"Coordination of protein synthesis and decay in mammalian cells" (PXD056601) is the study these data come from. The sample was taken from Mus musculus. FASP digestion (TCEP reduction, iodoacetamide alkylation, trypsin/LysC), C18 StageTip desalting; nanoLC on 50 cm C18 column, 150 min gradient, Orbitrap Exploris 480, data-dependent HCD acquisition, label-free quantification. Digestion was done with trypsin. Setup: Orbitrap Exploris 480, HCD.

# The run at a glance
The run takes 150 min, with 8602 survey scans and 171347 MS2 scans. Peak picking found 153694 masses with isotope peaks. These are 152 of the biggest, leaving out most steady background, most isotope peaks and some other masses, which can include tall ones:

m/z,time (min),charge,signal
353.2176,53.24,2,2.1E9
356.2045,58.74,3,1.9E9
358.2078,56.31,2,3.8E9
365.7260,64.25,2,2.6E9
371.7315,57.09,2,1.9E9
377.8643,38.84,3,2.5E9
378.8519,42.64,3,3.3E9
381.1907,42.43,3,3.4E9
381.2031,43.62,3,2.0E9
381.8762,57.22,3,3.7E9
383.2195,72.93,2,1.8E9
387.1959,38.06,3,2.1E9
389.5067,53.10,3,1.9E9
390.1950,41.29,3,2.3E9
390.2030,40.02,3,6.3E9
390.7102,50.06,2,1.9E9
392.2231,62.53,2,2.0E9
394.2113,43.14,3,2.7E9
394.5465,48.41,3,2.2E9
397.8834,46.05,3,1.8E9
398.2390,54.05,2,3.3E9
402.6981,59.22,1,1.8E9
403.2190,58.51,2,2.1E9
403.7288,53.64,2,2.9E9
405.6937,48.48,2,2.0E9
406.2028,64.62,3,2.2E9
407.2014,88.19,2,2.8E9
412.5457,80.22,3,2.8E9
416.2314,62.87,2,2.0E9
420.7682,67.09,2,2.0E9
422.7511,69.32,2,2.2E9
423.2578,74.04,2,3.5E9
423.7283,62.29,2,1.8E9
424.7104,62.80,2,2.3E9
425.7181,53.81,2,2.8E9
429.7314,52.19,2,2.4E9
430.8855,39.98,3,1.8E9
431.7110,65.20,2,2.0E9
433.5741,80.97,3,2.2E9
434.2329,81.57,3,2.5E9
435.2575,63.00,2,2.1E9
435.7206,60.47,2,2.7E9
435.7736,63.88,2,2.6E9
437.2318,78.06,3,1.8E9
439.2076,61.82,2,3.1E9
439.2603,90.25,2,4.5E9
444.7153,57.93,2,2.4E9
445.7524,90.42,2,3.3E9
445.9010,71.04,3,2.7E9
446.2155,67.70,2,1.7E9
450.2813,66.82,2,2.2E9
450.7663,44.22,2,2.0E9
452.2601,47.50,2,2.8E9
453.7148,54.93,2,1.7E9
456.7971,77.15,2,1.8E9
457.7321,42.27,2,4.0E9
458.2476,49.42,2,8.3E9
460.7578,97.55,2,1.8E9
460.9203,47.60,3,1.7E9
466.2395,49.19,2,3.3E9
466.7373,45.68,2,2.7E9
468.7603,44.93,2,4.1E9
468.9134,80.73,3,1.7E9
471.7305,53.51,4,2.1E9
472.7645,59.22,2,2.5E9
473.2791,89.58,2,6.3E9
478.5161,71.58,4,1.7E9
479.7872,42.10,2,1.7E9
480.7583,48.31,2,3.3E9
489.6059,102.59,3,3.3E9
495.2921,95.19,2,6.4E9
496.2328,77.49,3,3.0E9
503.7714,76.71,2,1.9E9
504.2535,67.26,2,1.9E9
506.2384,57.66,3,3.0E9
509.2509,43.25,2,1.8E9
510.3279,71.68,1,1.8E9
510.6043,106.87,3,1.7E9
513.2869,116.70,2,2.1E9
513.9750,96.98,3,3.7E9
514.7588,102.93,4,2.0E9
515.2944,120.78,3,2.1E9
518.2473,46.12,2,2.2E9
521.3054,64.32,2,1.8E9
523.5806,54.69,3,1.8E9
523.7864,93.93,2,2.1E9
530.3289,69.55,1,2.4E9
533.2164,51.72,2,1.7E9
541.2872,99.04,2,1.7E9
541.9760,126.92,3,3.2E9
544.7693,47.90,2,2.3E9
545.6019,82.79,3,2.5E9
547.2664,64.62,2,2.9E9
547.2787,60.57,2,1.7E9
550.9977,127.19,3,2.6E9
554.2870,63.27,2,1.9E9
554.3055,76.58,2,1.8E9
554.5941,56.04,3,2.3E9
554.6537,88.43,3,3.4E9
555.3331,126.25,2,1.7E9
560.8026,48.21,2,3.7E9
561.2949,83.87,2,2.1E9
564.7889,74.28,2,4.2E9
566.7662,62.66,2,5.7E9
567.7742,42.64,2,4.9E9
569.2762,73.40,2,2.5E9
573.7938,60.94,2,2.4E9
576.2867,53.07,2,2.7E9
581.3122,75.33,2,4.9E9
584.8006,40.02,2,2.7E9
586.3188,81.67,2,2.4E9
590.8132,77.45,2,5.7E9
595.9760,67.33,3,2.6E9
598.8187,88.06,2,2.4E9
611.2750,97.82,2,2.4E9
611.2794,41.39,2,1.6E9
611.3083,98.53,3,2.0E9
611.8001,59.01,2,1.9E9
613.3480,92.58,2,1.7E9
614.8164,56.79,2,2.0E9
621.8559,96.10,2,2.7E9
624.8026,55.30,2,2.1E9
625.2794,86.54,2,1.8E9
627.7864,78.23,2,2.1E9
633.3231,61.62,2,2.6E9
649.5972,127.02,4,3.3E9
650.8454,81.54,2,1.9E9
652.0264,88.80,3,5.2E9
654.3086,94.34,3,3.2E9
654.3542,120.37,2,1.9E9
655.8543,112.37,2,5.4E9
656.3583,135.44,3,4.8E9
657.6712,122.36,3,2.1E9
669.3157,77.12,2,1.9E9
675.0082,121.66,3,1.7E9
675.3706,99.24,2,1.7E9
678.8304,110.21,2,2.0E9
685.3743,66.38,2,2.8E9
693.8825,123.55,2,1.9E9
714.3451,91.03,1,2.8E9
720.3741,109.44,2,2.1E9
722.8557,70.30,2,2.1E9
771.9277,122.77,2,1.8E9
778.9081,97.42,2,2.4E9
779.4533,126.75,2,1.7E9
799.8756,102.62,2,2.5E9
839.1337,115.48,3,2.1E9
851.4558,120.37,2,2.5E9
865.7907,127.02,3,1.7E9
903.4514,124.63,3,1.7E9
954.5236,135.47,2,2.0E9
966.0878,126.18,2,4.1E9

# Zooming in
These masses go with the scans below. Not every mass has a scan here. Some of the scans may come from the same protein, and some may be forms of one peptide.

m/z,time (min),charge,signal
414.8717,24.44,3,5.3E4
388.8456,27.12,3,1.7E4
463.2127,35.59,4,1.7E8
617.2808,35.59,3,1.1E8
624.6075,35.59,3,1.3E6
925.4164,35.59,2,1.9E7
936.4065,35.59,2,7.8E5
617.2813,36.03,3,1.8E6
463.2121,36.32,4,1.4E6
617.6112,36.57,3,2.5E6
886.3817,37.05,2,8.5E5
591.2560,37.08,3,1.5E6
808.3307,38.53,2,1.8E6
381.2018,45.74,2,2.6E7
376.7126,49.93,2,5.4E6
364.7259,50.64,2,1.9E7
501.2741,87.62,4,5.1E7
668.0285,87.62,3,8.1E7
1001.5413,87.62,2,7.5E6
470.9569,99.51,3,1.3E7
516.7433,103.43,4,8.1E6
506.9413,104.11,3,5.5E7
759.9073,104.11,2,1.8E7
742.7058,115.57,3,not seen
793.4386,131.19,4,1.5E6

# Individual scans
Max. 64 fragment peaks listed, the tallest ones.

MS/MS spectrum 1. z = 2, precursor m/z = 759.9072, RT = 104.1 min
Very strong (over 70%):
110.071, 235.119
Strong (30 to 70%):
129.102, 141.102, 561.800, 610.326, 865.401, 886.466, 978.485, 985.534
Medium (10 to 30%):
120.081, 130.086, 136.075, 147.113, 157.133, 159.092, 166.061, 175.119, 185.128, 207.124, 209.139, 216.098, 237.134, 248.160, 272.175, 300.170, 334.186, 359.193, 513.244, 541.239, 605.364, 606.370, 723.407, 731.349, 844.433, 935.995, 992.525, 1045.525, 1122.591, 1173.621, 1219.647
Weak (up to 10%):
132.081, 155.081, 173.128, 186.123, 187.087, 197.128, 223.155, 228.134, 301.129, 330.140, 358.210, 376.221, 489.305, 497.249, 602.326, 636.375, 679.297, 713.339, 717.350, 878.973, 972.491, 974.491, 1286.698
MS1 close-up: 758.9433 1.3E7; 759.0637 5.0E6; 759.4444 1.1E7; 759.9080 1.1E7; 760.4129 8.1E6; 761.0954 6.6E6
Annotated peaks: [(147.113, "y(1)"), (248.160, "y(2)"), (376.221, "y(3)"), (489.305, "y(4)"), (636.375, "y(5)"), (723.407, "y(6)"), (886.466, "y(7)"), (985.534, "y(8)"), (1122.591, "y(9)"), (561.800, "y(9)^2"), (1219.647, "y(10)"), (610.326, "y(10)^2"), (300.170, "b(2)"), (129.102, "y(1)-H2O"), (130.086, "y(1)-NH3"), (358.210, "y(3)-H2O"), (359.193, "y(3)-NH3"), (272.175, "a(2)"), (207.124, "PH-CO internal"), (209.139, "HV-CO internal"), (235.119, "PH internal"), (237.134, "HV internal"), (334.186, "PHV internal"), (497.249, "PHVY internal"), (731.349, "PHVYSF internal"), (110.071, "Imm-H"), (120.081, "Imm-F"), (136.075, "Imm-Y"), (159.092, "Imm-W")]
Shortlist:
* IWPHVYSFLQTK	very high

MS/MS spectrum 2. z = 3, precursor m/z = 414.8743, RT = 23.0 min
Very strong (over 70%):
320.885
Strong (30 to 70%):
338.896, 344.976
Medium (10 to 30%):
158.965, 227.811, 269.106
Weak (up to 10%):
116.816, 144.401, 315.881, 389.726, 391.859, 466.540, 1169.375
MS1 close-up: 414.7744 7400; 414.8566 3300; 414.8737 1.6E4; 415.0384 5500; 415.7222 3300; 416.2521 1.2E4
Annotated peaks: nothing assigned
Shortlist: unassigned

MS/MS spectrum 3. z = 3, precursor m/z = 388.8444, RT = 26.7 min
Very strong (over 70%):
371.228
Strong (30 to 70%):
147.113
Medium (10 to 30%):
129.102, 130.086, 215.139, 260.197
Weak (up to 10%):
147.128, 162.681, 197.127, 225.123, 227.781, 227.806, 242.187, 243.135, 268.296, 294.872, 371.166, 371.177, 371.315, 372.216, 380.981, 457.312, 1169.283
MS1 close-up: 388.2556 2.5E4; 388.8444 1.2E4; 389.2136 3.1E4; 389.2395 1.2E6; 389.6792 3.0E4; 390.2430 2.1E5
Annotated peaks: nothing assigned
Shortlist: not identified

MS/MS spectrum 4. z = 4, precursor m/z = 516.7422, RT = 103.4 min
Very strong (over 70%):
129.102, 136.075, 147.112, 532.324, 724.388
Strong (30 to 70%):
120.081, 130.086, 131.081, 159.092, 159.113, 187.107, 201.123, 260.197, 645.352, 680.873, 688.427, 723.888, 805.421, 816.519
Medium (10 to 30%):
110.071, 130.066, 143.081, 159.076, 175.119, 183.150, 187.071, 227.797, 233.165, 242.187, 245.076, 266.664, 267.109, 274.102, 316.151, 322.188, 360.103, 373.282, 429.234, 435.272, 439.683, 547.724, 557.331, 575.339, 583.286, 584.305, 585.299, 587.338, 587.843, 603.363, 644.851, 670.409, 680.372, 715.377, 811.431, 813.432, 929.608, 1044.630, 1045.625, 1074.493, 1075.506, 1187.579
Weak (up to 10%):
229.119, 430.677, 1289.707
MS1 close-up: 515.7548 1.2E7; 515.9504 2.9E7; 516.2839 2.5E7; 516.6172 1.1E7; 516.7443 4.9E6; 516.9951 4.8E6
Annotated peaks: [(175.119, "y(1)"), (322.188, "y(2)"), (435.272, "y(3)"), (532.324, "y(4)"), (266.664, "y(4)^2"), (267.109, "b(2)"), (439.683, "b(7)^2"), (430.677, "b(7)-H2O^2"), (547.724, "b(9)-H2O^2"), (110.071, "Imm-H"), (120.081, "Imm-F"), (136.075, "Imm-Y"), (159.092, "Imm-W")]
Shortlist:
* EHVSHC[Carbamidomethyl]QFSAWYPLFR	high
Another precursor seems to contribute: VSADEDLKLSDLLK/3 at m/z 515.95, with y(1) 147.112, b(2) 187.107, y(2) 260.197, y(3) 373.282, y(5) 575.339, y(6) 688.427, y(7) 816.519, y(8) 929.608, y(9) 1044.630

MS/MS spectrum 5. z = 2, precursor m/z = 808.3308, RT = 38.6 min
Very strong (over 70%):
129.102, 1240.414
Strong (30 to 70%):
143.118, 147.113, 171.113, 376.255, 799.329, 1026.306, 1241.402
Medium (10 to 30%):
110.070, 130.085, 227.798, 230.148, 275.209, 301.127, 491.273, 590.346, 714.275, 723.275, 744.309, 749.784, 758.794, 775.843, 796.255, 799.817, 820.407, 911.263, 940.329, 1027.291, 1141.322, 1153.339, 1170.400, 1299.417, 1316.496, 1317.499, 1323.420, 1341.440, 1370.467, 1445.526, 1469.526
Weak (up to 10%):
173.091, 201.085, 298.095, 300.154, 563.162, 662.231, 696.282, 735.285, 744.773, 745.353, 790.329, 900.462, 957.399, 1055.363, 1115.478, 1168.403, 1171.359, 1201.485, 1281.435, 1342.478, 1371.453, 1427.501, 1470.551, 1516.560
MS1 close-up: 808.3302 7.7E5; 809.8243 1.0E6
Annotated peaks: [(147.113, "y(1)"), (275.209, "y(2)"), (376.255, "y(3)"), (491.273, "y(4)"), (590.346, "y(5)"), (820.407, "y(7)"), (957.399, "y(8)"), (1201.485, "y(10)"), (1316.496, "y(11)"), (1445.526, "y(12)"), (723.275, "y(12)^2"), (1516.560, "y(13)"), (758.794, "y(13)^2"), (171.113, "b(2)"), (300.154, "b(3)"), (796.255, "b(7)"), (1026.306, "b(9)"), (1240.414, "b(11)"), (1341.440, "b(12)"), (1469.526, "b(13)"), (735.285, "b(13)^2"), (129.102, "y(1)-H2O"), (130.085, "y(1)-NH3"), (714.275, "y(12)-H2O^2"), (749.784, "y(13)-H2O^2"), (1323.420, "b(12)-H2O"), (143.118, "a(2)"), (799.329, "p-H2O^2"), (799.817, "p-NH3^2"), (173.091, "AE-CO internal"), (201.085, "AE internal"), (230.148, "TK internal"), (1317.499, "y(11) 13C")]
Shortlist:
* VAEDDEDDDVDTKK plus a sodium ion in place of a proton (+21.982 Da), site not determined	high

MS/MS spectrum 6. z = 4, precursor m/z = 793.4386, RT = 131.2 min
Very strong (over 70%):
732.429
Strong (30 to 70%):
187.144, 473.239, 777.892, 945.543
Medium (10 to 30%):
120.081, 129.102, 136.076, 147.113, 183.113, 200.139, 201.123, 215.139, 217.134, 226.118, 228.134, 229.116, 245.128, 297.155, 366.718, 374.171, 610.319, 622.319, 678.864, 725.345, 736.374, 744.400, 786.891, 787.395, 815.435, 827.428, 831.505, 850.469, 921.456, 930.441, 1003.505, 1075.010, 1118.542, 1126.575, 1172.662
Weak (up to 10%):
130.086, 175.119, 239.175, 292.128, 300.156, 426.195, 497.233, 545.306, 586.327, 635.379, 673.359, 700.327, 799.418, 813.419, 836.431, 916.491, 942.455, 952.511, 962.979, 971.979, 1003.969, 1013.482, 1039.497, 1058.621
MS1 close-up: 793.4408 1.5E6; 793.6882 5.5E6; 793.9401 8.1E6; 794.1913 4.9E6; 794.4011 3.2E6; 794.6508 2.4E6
Annotated peaks: [(147.113, "y(1)"), (635.379, "y(5)"), (732.429, "y(6)"), (366.718, "y(6)^2"), (831.505, "y(7)"), (945.543, "y(8)"), (1058.621, "y(9)"), (1172.662, "y(10)"), (215.139, "b(2)"), (129.102, "y(1)-H2O"), (130.086, "y(1)-NH3"), (622.319, "b(6)-H2O"), (921.456, "b(9)-H2O"), (187.144, "a(2)"), (297.155, "PQA internal"), (300.156, "ALD internal"), (374.171, "PFE internal"), (426.195, "PQAE internal"), (473.239, "VPFE internal"), (497.233, "PQAEA internal"), (610.319, "PQAEAL internal"), (120.081, "Imm-F"), (136.076, "Imm-Y")]
Shortlist:
* TLPQAEALDKVYQIDTVINLNVPFEVIK	high

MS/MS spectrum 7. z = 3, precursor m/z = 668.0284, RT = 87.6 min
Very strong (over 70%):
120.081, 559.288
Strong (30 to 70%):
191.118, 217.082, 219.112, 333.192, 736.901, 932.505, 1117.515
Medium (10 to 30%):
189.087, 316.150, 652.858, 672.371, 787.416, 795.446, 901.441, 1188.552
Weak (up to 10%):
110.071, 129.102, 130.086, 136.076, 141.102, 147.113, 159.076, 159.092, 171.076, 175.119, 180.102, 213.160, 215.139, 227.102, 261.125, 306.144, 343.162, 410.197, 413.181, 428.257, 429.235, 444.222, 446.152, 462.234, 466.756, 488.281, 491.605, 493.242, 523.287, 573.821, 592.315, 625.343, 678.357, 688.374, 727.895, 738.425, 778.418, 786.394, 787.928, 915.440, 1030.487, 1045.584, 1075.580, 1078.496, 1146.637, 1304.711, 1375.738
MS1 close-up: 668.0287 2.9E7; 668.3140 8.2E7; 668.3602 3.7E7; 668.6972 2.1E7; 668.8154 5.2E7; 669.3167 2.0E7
Annotated peaks: [(175.119, "y(1)"), (488.281, "y(4)"), (625.343, "y(5)"), (738.425, "y(6)"), (795.446, "y(7)"), (932.505, "y(8)"), (466.756, "y(8)^2"), (1045.584, "y(9)"), (1146.637, "y(10)"), (573.821, "y(10)^2"), (1304.711, "y(12)"), (652.858, "y(12)^2"), (1375.738, "y(13)"), (688.374, "y(13)^2"), (736.901, "y(14)^2"), (787.416, "y(15)^2"), (217.082, "b(2)"), (316.150, "b(3)"), (429.235, "b(4)"), (778.418, "y(7)-NH3"), (727.895, "y(14)-H2O^2"), (189.087, "a(2)"), (110.071, "Imm-H")]
Shortlist:
* TDVLTPAGTTIHGLHALER	very high
Another precursor seems to contribute: FASENDLPEWK/2 at m/z 668.31, with y(1) 147.113, b(2) 219.112, b(3) 306.144, y(2) 333.192, y(3) 462.234, y(4) 559.288, y(5) 672.371, y(7) 901.441, y(8) 1030.487, y(9) 1117.515, y(10) 1188.552

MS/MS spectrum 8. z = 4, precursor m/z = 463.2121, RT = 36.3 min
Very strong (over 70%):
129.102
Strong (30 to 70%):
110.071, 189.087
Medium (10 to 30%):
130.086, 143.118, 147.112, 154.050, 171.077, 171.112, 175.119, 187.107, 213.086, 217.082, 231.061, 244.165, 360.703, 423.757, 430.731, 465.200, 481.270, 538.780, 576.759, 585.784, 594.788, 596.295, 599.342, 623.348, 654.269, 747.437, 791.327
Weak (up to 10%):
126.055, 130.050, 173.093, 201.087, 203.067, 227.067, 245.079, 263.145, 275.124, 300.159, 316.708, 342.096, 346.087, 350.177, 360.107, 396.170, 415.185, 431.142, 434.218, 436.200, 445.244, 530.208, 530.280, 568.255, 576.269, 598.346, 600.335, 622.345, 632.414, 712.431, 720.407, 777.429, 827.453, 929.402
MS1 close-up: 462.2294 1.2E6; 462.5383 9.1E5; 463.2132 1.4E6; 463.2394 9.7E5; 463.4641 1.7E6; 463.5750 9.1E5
Against scan 5, this peptide measures about 234.17 Da heavier. The peaks in common include scan 5's b(2), b(3) and y(1).
Annotated peaks: [(147.112, "y(1)"), (632.414, "y(5)"), (316.708, "y(5)^2"), (747.437, "y(6)"), (423.757, "y(7)^2"), (481.270, "y(8)^2"), (538.780, "y(9)^2"), (596.295, "y(10)^2"), (171.112, "b(2)"), (300.159, "b(3)"), (415.185, "b(4)"), (530.208, "b(5)"), (129.102, "y(1)-H2O"), (130.086, "y(1)-NH3"), (143.118, "a(2)")]
Shortlist:
* VAEDDEDDDVDTKKQK	very high

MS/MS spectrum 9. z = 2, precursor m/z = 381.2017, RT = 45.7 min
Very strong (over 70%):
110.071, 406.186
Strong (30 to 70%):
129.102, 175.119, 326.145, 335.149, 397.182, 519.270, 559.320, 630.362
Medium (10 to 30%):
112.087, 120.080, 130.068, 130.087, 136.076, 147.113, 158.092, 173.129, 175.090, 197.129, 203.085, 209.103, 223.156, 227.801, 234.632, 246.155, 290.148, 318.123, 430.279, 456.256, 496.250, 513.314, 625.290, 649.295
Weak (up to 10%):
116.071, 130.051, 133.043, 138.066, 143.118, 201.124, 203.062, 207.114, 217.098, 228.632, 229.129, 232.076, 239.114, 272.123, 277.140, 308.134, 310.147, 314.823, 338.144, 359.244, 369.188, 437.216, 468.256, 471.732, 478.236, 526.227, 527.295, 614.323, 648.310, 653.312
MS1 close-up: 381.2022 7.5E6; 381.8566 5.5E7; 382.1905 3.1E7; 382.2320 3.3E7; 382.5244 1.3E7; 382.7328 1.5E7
Annotated peaks: [(175.119, "y(1)"), (246.155, "y(2)"), (359.244, "y(3)"), (430.279, "y(4)"), (559.320, "y(5)"), (630.362, "y(6)"), (203.085, "b(2)"), (158.092, "y(1)-NH3"), (229.129, "y(2)-NH3"), (175.090, "a(2)"), (272.123, "AEA internal"), (112.087, "Imm-R-NH3")]
Shortlist:
* MAEAIAR	high
* AMEALAR	very low
More than one sequence is compatible with the scan.
Another precursor seems to contribute: STHAVELAC[Carbamidomethyl]R/3 at m/z 381.86, with b(3) 326.145, y(2) 335.149, b(4) 397.182, y(3) 406.186, b(5) 496.250, y(4) 519.270

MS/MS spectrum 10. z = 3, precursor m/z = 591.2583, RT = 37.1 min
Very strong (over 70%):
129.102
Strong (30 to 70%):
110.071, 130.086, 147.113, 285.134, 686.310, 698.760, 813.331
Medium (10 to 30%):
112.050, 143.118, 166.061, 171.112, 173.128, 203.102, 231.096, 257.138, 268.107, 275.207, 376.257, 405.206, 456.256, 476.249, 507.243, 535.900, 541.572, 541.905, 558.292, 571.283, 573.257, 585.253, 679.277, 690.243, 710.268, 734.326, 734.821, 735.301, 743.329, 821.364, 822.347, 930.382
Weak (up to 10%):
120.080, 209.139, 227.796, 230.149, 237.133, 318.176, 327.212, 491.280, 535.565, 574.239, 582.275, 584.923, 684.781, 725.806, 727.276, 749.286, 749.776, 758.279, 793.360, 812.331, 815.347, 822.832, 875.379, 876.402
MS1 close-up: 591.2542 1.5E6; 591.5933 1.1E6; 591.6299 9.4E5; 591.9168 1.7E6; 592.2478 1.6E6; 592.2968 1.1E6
Against scan 5, this peptide measures about 156.11 Da heavier. Recurring here: that scan's y(1), y(2) and y(3). Moved by the same mass, divided by the ion's charge: that scan's b(2) to 327.212 (b(3) here), b(3) to 456.256 (b(4) here), b(13)^2 to 813.331 (b(14)^2 here).
Annotated peaks: [(147.113, "y(1)"), (275.207, "y(2)"), (376.257, "y(3)"), (257.138, "y(4)^2"), (327.212, "b(3)"), (456.256, "b(4)"), (571.283, "b(5)"), (686.310, "b(6)"), (815.347, "b(7)"), (930.382, "b(8)"), (698.760, "b(12)^2"), (749.286, "b(13)^2"), (813.331, "b(14)^2"), (129.102, "y(1)-H2O"), (130.086, "y(1)-NH3"), (120.080, "b(2)-NH3^2"), (690.243, "b(12)-NH3^2"), (585.253, "p-H2O^3")]
Shortlist:
* RVAEDDEDDDVDTKK, carrying a sodium ion in place of a proton (+21.982 Da) at an undetermined site	high

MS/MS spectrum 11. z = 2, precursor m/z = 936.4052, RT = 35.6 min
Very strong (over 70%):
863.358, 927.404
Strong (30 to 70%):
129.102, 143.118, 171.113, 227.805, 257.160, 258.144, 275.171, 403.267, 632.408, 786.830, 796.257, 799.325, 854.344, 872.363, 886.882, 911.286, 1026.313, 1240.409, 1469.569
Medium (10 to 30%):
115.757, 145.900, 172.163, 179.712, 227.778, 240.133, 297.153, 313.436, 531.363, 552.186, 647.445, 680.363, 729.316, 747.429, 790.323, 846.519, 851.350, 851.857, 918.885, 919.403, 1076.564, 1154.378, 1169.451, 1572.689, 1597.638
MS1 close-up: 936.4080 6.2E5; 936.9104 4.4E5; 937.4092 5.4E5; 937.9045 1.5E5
Against scan 8, this peptide measures about 21.98 Da heavier. The peaks in common include that scan's b(2), y(5) and y(6). Shifted by that mass: scan 8's b(5) to 552.186.
Annotated peaks: [(275.171, "y(2)"), (403.267, "y(3)"), (531.363, "y(4)"), (632.408, "y(5)"), (747.429, "y(6)"), (846.519, "y(7)"), (1076.564, "y(9)"), (1572.689, "y(13)"), (786.830, "y(13)^2"), (851.350, "y(14)^2"), (886.882, "y(15)^2"), (171.113, "b(2)"), (552.186, "b(5)"), (796.257, "b(7)"), (911.286, "b(8)"), (1026.313, "b(9)"), (1240.409, "b(11)"), (1469.569, "b(13)"), (1597.638, "b(14)"), (799.325, "b(14)^2"), (863.358, "b(15)^2"), (129.102, "y(1)-H2O"), (257.160, "y(2)-H2O"), (258.144, "y(2)-NH3"), (790.323, "b(14)-H2O^2"), (854.344, "b(15)-H2O^2"), (143.118, "a(2)"), (927.404, "p-H2O^2"), (851.857, "y(14)^2 13C")]
Shortlist:
* VAEDDEDDDVDTKKQK + a sodium ion in place of a proton (+21.982 Da) (site open)	high

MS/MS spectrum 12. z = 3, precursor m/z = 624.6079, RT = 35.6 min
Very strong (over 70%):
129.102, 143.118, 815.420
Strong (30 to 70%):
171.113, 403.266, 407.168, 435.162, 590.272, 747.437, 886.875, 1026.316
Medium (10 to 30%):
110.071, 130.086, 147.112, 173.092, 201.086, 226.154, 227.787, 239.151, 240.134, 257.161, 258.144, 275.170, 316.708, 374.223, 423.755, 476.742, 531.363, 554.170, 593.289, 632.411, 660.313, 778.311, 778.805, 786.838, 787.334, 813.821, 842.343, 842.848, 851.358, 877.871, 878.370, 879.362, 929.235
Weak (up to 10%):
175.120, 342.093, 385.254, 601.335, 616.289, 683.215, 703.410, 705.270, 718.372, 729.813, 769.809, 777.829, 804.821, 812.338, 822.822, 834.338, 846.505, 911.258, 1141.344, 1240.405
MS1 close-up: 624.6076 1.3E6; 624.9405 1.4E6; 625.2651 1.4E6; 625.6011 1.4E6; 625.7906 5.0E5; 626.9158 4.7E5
The same neutral mass as scan 11, in a different charge state and at about the same time. The peaks in common include scan 11's y(3), y(4), y(5), y(6), y(7), y(13)^2, y(14)^2 and y(15)^2.
Annotated peaks: [(147.112, "y(1)"), (275.170, "y(2)"), (403.266, "y(3)"), (531.363, "y(4)"), (632.411, "y(5)"), (316.708, "y(5)^2"), (747.437, "y(6)"), (374.223, "y(6)^2"), (846.505, "y(7)"), (423.755, "y(7)^2"), (786.838, "y(13)^2"), (851.358, "y(14)^2"), (886.875, "y(15)^2"), (171.113, "b(2)"), (1026.316, "b(9)"), (1240.405, "b(11)"), (129.102, "y(1)-H2O"), (130.086, "y(1)-NH3"), (257.161, "y(2)-H2O"), (258.144, "y(2)-NH3"), (385.254, "y(3)-H2O"), (777.829, "y(13)-H2O^2"), (842.343, "y(14)-H2O^2"), (842.848, "y(14)-NH3^2"), (877.871, "y(15)-H2O^2"), (878.370, "y(15)-NH3^2"), (143.118, "a(2)"), (173.092, "AE-CO internal"), (201.086, "AE internal"), (787.334, "y(13)^2 13C")]
Shortlist:
* VAEDDEDDDVDTKKQK plus a sodium ion in place of a proton (+21.982 Da), site not determined	high

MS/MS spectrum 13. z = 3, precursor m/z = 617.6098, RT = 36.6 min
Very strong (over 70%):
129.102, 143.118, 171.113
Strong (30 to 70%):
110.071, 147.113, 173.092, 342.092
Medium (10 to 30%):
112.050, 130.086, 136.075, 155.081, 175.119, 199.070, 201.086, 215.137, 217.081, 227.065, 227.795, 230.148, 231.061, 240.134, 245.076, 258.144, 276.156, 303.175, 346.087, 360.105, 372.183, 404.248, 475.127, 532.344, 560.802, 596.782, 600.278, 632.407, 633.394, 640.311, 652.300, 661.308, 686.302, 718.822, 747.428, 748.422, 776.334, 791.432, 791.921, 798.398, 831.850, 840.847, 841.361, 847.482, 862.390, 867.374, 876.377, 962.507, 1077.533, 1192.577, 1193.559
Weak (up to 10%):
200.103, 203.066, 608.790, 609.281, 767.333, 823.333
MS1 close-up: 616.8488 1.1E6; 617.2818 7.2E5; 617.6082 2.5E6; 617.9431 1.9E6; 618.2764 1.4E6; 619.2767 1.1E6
Against scan 8, this peptide measures about 0.99 Da heavier. Shared peaks include that scan's b(2) and y(1). Moved by the same mass, divided by the ion's charge: scan 8's y(5) to 633.394, y(6) to 748.422, y(10)^2 to 596.782.
Annotated peaks: [(147.113, "y(1)"), (276.156, "y(2)"), (404.248, "y(3)"), (532.344, "y(4)"), (633.394, "y(5)"), (748.422, "y(6)"), (847.482, "y(7)"), (962.507, "y(8)"), (1077.533, "y(9)"), (1192.577, "y(10)"), (596.782, "y(10)^2"), (661.308, "y(11)^2"), (718.822, "y(12)^2"), (776.334, "y(13)^2"), (840.847, "y(14)^2"), (876.377, "y(15)^2"), (171.113, "b(2)"), (129.102, "y(1)-H2O"), (130.086, "y(1)-NH3"), (258.144, "y(2)-H2O"), (652.300, "y(11)-H2O^2"), (767.333, "y(13)-H2O^2"), (831.850, "y(14)-H2O^2"), (867.374, "y(15)-H2O^2"), (143.118, "a(2)"), (173.092, "AE-CO internal"), (199.070, "DT-H2O internal"), (201.086, "AE internal"), (203.066, "DD-CO internal"), (217.081, "DT internal"), (227.065, "ED-H2O internal"), (230.148, "TK internal"), (231.061, "DD internal"), (245.076, "ED internal"), (342.092, "EDD-H2O internal"), (346.087, "DDD internal"), (360.105, "EDD internal"), (475.127, "DDED internal")]
Shortlist:
* VAEDDEDDDVDTKKQ[Deamidated]K	very high

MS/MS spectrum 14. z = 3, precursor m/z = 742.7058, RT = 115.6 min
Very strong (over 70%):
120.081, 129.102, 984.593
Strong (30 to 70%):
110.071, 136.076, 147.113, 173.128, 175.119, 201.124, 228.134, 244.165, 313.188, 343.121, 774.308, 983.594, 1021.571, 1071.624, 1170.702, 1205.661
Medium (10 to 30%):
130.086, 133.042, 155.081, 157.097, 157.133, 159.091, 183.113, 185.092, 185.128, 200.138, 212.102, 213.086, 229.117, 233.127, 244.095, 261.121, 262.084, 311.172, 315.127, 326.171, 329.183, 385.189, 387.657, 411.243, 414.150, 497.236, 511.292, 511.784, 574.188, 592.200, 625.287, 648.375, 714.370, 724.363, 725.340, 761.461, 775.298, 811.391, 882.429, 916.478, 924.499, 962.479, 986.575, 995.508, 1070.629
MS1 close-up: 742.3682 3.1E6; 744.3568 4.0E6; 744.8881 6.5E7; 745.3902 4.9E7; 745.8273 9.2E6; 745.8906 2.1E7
Annotated peaks: [(147.113, "y(1)"), (244.165, "y(2)"), (648.375, "y(6)"), (761.461, "y(7)"), (1021.571, "y(9)"), (511.292, "y(9)^2"), (1205.661, "y(11)"), (262.084, "b(2)"), (592.200, "b(5)"), (129.102, "y(1)-H2O"), (130.086, "y(1)-NH3"), (916.478, "y(17)-NH3^2"), (574.188, "b(5)-H2O"), (774.308, "b(7)-H2O"), (775.298, "b(7)-NH3"), (133.042, "a(1)"), (311.172, "TVQ-H2O internal"), (329.183, "TVQ internal"), (120.081, "Imm-F"), (136.076, "Imm-Y")]
Shortlist:
* C[Carbamidomethyl]TNSEVTVQPSPYLSFGLPK via the M+2 peak	high

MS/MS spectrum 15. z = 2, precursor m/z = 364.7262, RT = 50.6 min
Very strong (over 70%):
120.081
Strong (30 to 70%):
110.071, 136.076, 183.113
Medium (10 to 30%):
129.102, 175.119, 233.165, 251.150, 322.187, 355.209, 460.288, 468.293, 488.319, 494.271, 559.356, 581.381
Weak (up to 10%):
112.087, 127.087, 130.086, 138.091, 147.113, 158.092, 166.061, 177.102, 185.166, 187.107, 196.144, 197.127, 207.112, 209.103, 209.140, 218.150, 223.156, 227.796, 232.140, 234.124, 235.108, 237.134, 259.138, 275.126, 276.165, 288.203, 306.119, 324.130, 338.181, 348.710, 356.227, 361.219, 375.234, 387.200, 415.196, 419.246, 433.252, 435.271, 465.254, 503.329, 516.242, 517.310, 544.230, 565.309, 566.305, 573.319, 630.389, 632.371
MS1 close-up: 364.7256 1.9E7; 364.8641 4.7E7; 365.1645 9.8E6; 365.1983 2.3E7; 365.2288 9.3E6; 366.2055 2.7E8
Annotated peaks: [(175.119, "y(1)"), (288.203, "y(2)"), (375.234, "y(3)"), (517.310, "y(5)"), (630.389, "y(6)"), (158.092, "y(1)-NH3"), (112.087, "Imm-R-NH3")]
Shortlist:
* PIAASLR via the M+1 peak	low
* KPNKGGK	very low
More than one sequence is compatible with the scan.

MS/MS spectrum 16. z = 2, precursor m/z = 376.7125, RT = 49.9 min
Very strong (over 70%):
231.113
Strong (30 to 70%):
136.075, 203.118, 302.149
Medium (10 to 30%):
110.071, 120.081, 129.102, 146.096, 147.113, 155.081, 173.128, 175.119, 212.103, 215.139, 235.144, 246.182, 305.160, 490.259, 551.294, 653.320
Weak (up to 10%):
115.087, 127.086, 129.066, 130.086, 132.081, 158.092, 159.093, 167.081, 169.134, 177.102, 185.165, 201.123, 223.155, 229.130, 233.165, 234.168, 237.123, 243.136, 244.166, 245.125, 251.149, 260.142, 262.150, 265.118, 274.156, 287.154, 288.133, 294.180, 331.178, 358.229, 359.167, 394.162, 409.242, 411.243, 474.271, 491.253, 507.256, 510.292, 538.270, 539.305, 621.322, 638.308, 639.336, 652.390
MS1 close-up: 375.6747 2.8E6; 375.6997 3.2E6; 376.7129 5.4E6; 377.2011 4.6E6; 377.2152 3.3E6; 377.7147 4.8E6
Annotated peaks: nothing assigned
Shortlist: no reliable match

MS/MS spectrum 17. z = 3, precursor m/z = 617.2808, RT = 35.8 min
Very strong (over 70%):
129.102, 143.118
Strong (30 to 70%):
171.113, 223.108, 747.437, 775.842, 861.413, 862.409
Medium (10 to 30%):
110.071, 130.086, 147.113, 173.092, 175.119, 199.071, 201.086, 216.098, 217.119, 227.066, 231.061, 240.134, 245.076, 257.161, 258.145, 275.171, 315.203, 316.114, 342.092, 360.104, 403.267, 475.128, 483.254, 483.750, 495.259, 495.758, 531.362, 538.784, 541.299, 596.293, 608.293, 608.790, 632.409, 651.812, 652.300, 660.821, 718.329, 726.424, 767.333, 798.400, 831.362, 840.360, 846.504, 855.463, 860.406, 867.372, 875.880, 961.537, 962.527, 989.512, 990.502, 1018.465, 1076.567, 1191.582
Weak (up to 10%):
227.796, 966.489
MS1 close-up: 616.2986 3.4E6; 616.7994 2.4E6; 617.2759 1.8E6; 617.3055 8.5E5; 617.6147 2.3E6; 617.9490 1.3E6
Same neutral mass as scan 8, at another charge and at about the same time. Shared peaks include scan 8's b(2), y(1), y(5), y(6), y(9)^2 and y(10)^2.
Annotated peaks: [(147.113, "y(1)"), (275.171, "y(2)"), (403.267, "y(3)"), (531.362, "y(4)"), (632.409, "y(5)"), (747.437, "y(6)"), (846.504, "y(7)"), (961.537, "y(8)"), (1076.567, "y(9)"), (538.784, "y(9)^2"), (1191.582, "y(10)"), (596.293, "y(10)^2"), (660.821, "y(11)^2"), (718.329, "y(12)^2"), (775.842, "y(13)^2"), (840.360, "y(14)^2"), (875.880, "y(15)^2"), (171.113, "b(2)"), (129.102, "y(1)-H2O"), (130.086, "y(1)-NH3"), (257.161, "y(2)-H2O"), (258.145, "y(2)-NH3"), (651.812, "y(11)-H2O^2"), (652.300, "y(11)-NH3^2"), (767.333, "y(13)-NH3^2"), (831.362, "y(14)-H2O^2"), (867.372, "y(15)-NH3^2"), (143.118, "a(2)"), (173.092, "AE-CO internal"), (201.086, "AE internal"), (227.066, "ED-H2O internal"), (231.061, "DD internal"), (245.076, "ED internal"), (316.114, "AED internal"), (342.092, "EDD-H2O internal"), (360.104, "EDD internal"), (475.128, "DDED internal")]
Shortlist:
* VAEDDEDDDVDTKKQK	very high

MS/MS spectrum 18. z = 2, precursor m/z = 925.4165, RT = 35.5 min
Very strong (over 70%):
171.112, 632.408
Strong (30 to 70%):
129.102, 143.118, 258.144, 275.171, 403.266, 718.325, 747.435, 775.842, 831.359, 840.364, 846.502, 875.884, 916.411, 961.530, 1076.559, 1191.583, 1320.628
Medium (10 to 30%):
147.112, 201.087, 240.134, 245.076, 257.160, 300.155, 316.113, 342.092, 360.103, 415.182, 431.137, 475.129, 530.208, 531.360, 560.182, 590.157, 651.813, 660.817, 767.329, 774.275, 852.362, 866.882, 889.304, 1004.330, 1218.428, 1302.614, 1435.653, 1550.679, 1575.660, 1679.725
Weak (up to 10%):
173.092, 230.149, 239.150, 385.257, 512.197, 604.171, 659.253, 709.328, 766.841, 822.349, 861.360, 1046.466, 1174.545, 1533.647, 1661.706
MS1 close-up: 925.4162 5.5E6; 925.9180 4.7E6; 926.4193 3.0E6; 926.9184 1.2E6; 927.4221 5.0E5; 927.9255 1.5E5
Same neutral mass as scan 8, at another charge. Recurring here: scan 8's b(2), b(3), b(4), b(5), y(1), y(5) and y(6).
Annotated peaks: [(147.112, "y(1)"), (275.171, "y(2)"), (403.266, "y(3)"), (531.360, "y(4)"), (632.408, "y(5)"), (747.435, "y(6)"), (846.502, "y(7)"), (961.530, "y(8)"), (1076.559, "y(9)"), (1191.583, "y(10)"), (1320.628, "y(11)"), (660.817, "y(11)^2"), (1435.653, "y(12)"), (718.325, "y(12)^2"), (1550.679, "y(13)"), (775.842, "y(13)^2"), (1679.725, "y(14)"), (840.364, "y(14)^2"), (875.884, "y(15)^2"), (171.112, "b(2)"), (300.155, "b(3)"), (415.182, "b(4)"), (530.208, "b(5)"), (659.253, "b(6)"), (774.275, "b(7)"), (889.304, "b(8)"), (1004.330, "b(9)"), (1218.428, "b(11)"), (1575.660, "b(14)"), (852.362, "b(15)^2"), (129.102, "y(1)-H2O"), (257.160, "y(2)-H2O"), (258.144, "y(2)-NH3"), (385.257, "y(3)-H2O"), (1302.614, "y(11)-H2O"), (651.813, "y(11)-H2O^2"), (709.328, "y(12)-H2O^2"), (1533.647, "y(13)-NH3"), (766.841, "y(13)-H2O^2"), (767.329, "y(13)-NH3^2"), (1661.706, "y(14)-H2O"), (831.359, "y(14)-H2O^2"), (866.882, "y(15)-H2O^2"), (512.197, "b(5)-H2O"), (143.118, "a(2)"), (916.411, "p-H2O^2"), (173.092, "AE-CO internal"), (201.087, "AE internal"), (230.149, "TK internal"), (245.076, "ED internal"), (316.113, "AED internal"), (342.092, "EDD-H2O internal"), (360.103, "EDD internal"), (431.137, "AEDD internal"), (475.129, "DDED internal")]
Shortlist:
* VAEDDEDDDVDTKKQK	very high

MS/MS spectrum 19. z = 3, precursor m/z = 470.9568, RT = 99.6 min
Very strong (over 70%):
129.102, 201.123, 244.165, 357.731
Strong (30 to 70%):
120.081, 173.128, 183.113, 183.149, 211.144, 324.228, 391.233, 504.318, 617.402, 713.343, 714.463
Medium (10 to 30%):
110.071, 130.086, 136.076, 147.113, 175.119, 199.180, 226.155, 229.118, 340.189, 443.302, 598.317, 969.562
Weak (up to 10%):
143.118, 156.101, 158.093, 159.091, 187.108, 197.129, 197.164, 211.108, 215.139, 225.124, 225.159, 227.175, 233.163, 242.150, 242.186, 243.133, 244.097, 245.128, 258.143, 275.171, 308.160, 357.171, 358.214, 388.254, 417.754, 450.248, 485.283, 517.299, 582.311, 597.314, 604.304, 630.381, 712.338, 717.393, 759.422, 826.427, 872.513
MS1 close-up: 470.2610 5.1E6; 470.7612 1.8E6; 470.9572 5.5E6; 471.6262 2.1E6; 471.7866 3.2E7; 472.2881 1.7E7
Annotated peaks: [(147.113, "y(1)"), (275.171, "y(2)"), (388.254, "y(3)"), (517.299, "y(4)"), (630.381, "y(5)"), (759.422, "y(6)"), (872.513, "y(7)"), (969.562, "y(8)"), (485.283, "y(8)^2"), (201.123, "b(2)"), (129.102, "y(1)-H2O"), (130.086, "y(1)-NH3"), (258.143, "y(2)-NH3"), (183.113, "b(2)-H2O"), (173.128, "a(2)"), (340.189, "PLE internal"), (582.311, "PLELE internal")]
Shortlist:
* SLLKPLELELQK	very high

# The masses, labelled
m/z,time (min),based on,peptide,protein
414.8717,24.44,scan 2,unassigned,-
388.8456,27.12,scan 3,unassigned,-
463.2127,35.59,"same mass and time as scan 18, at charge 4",VAEDDEDDDVDTKKQK,Ptma
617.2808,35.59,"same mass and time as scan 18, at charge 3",VAEDDEDDDVDTKKQK,Ptma
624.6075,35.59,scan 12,"VAEDDEDDDVDTKKQK, carrying a sodium ion in place of a proton (+21.982 Da) at an undetermined site",Ptma
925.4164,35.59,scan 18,VAEDDEDDDVDTKKQK,Ptma
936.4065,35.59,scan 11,"VAEDDEDDDVDTKKQK plus a sodium ion in place of a proton (+21.982 Da), site not determined",Ptma
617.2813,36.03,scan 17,VAEDDEDDDVDTKKQK,Ptma
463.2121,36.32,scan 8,VAEDDEDDDVDTKKQK,Ptma
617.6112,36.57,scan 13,VAEDDEDDDVDTKKQ[Deamidated]K,Ptma
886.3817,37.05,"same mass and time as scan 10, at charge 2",RVAEDDEDDDVDTKK with a sodium ion in place of a proton (+21.982 Da); the site is not settled,Ptma
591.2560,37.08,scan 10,RVAEDDEDDDVDTKK with a sodium ion in place of a proton (+21.982 Da) (unlocalised),Ptma
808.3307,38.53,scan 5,"VAEDDEDDDVDTKK, carrying a sodium ion in place of a proton (+21.982 Da) at an undetermined site",Ptma
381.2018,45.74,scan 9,MAEAIAR,Pycr3
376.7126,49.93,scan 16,unassigned,-
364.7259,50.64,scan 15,PIAASLR via the M+1 peak (only a guess),-
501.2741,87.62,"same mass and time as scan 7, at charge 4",TDVLTPAGTTIHGLHALER,Pycr3
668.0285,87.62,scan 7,TDVLTPAGTTIHGLHALER,Pycr3
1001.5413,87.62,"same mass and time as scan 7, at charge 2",TDVLTPAGTTIHGLHALER,Pycr3
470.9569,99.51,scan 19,SLLKPLELELQK,Gxylt1
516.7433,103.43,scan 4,EHVSHC[Carbamidomethyl]QFSAWYPLFR,Cdc123
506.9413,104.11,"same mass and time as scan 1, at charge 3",IWPHVYSFLQTK,Ak3
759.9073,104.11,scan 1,IWPHVYSFLQTK,Ak3
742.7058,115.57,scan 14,C[Carbamidomethyl]TNSEVTVQPSPYLSFGLPK via the M+2 peak,Cdc123
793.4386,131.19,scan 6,TLPQAEALDKVYQIDTVINLNVPFEVIK,Ak3

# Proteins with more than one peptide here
- Scans 1 and 6: 2 peptides of GTP:AMP phosphotransferase AK3, mitochondrial (Ak3, Q9WTP7). These scans cover residues 95-122 and 204-215 of its 227 residues.
- Scans 4 and 14: 2 peptides of Translation initiation factor eIF2 assembly protein (Cdc123, Q8CII2). These scans cover residues 4-19 and 289-308 of its 336 residues.
- Scans 5, 8, 10, 11, 12, 13, 17 and 18: 3 peptides of Prothymosin alpha (Ptma, P26350). These scans cover residues 90-106 of its 111 residues.
- Scans 7 and 9: 2 peptides of Pyrroline-5-carboxylate reductase 3 (Pycr3, Q9DCC4). These scans cover residues 19-25 and 232-250 of its 274 residues.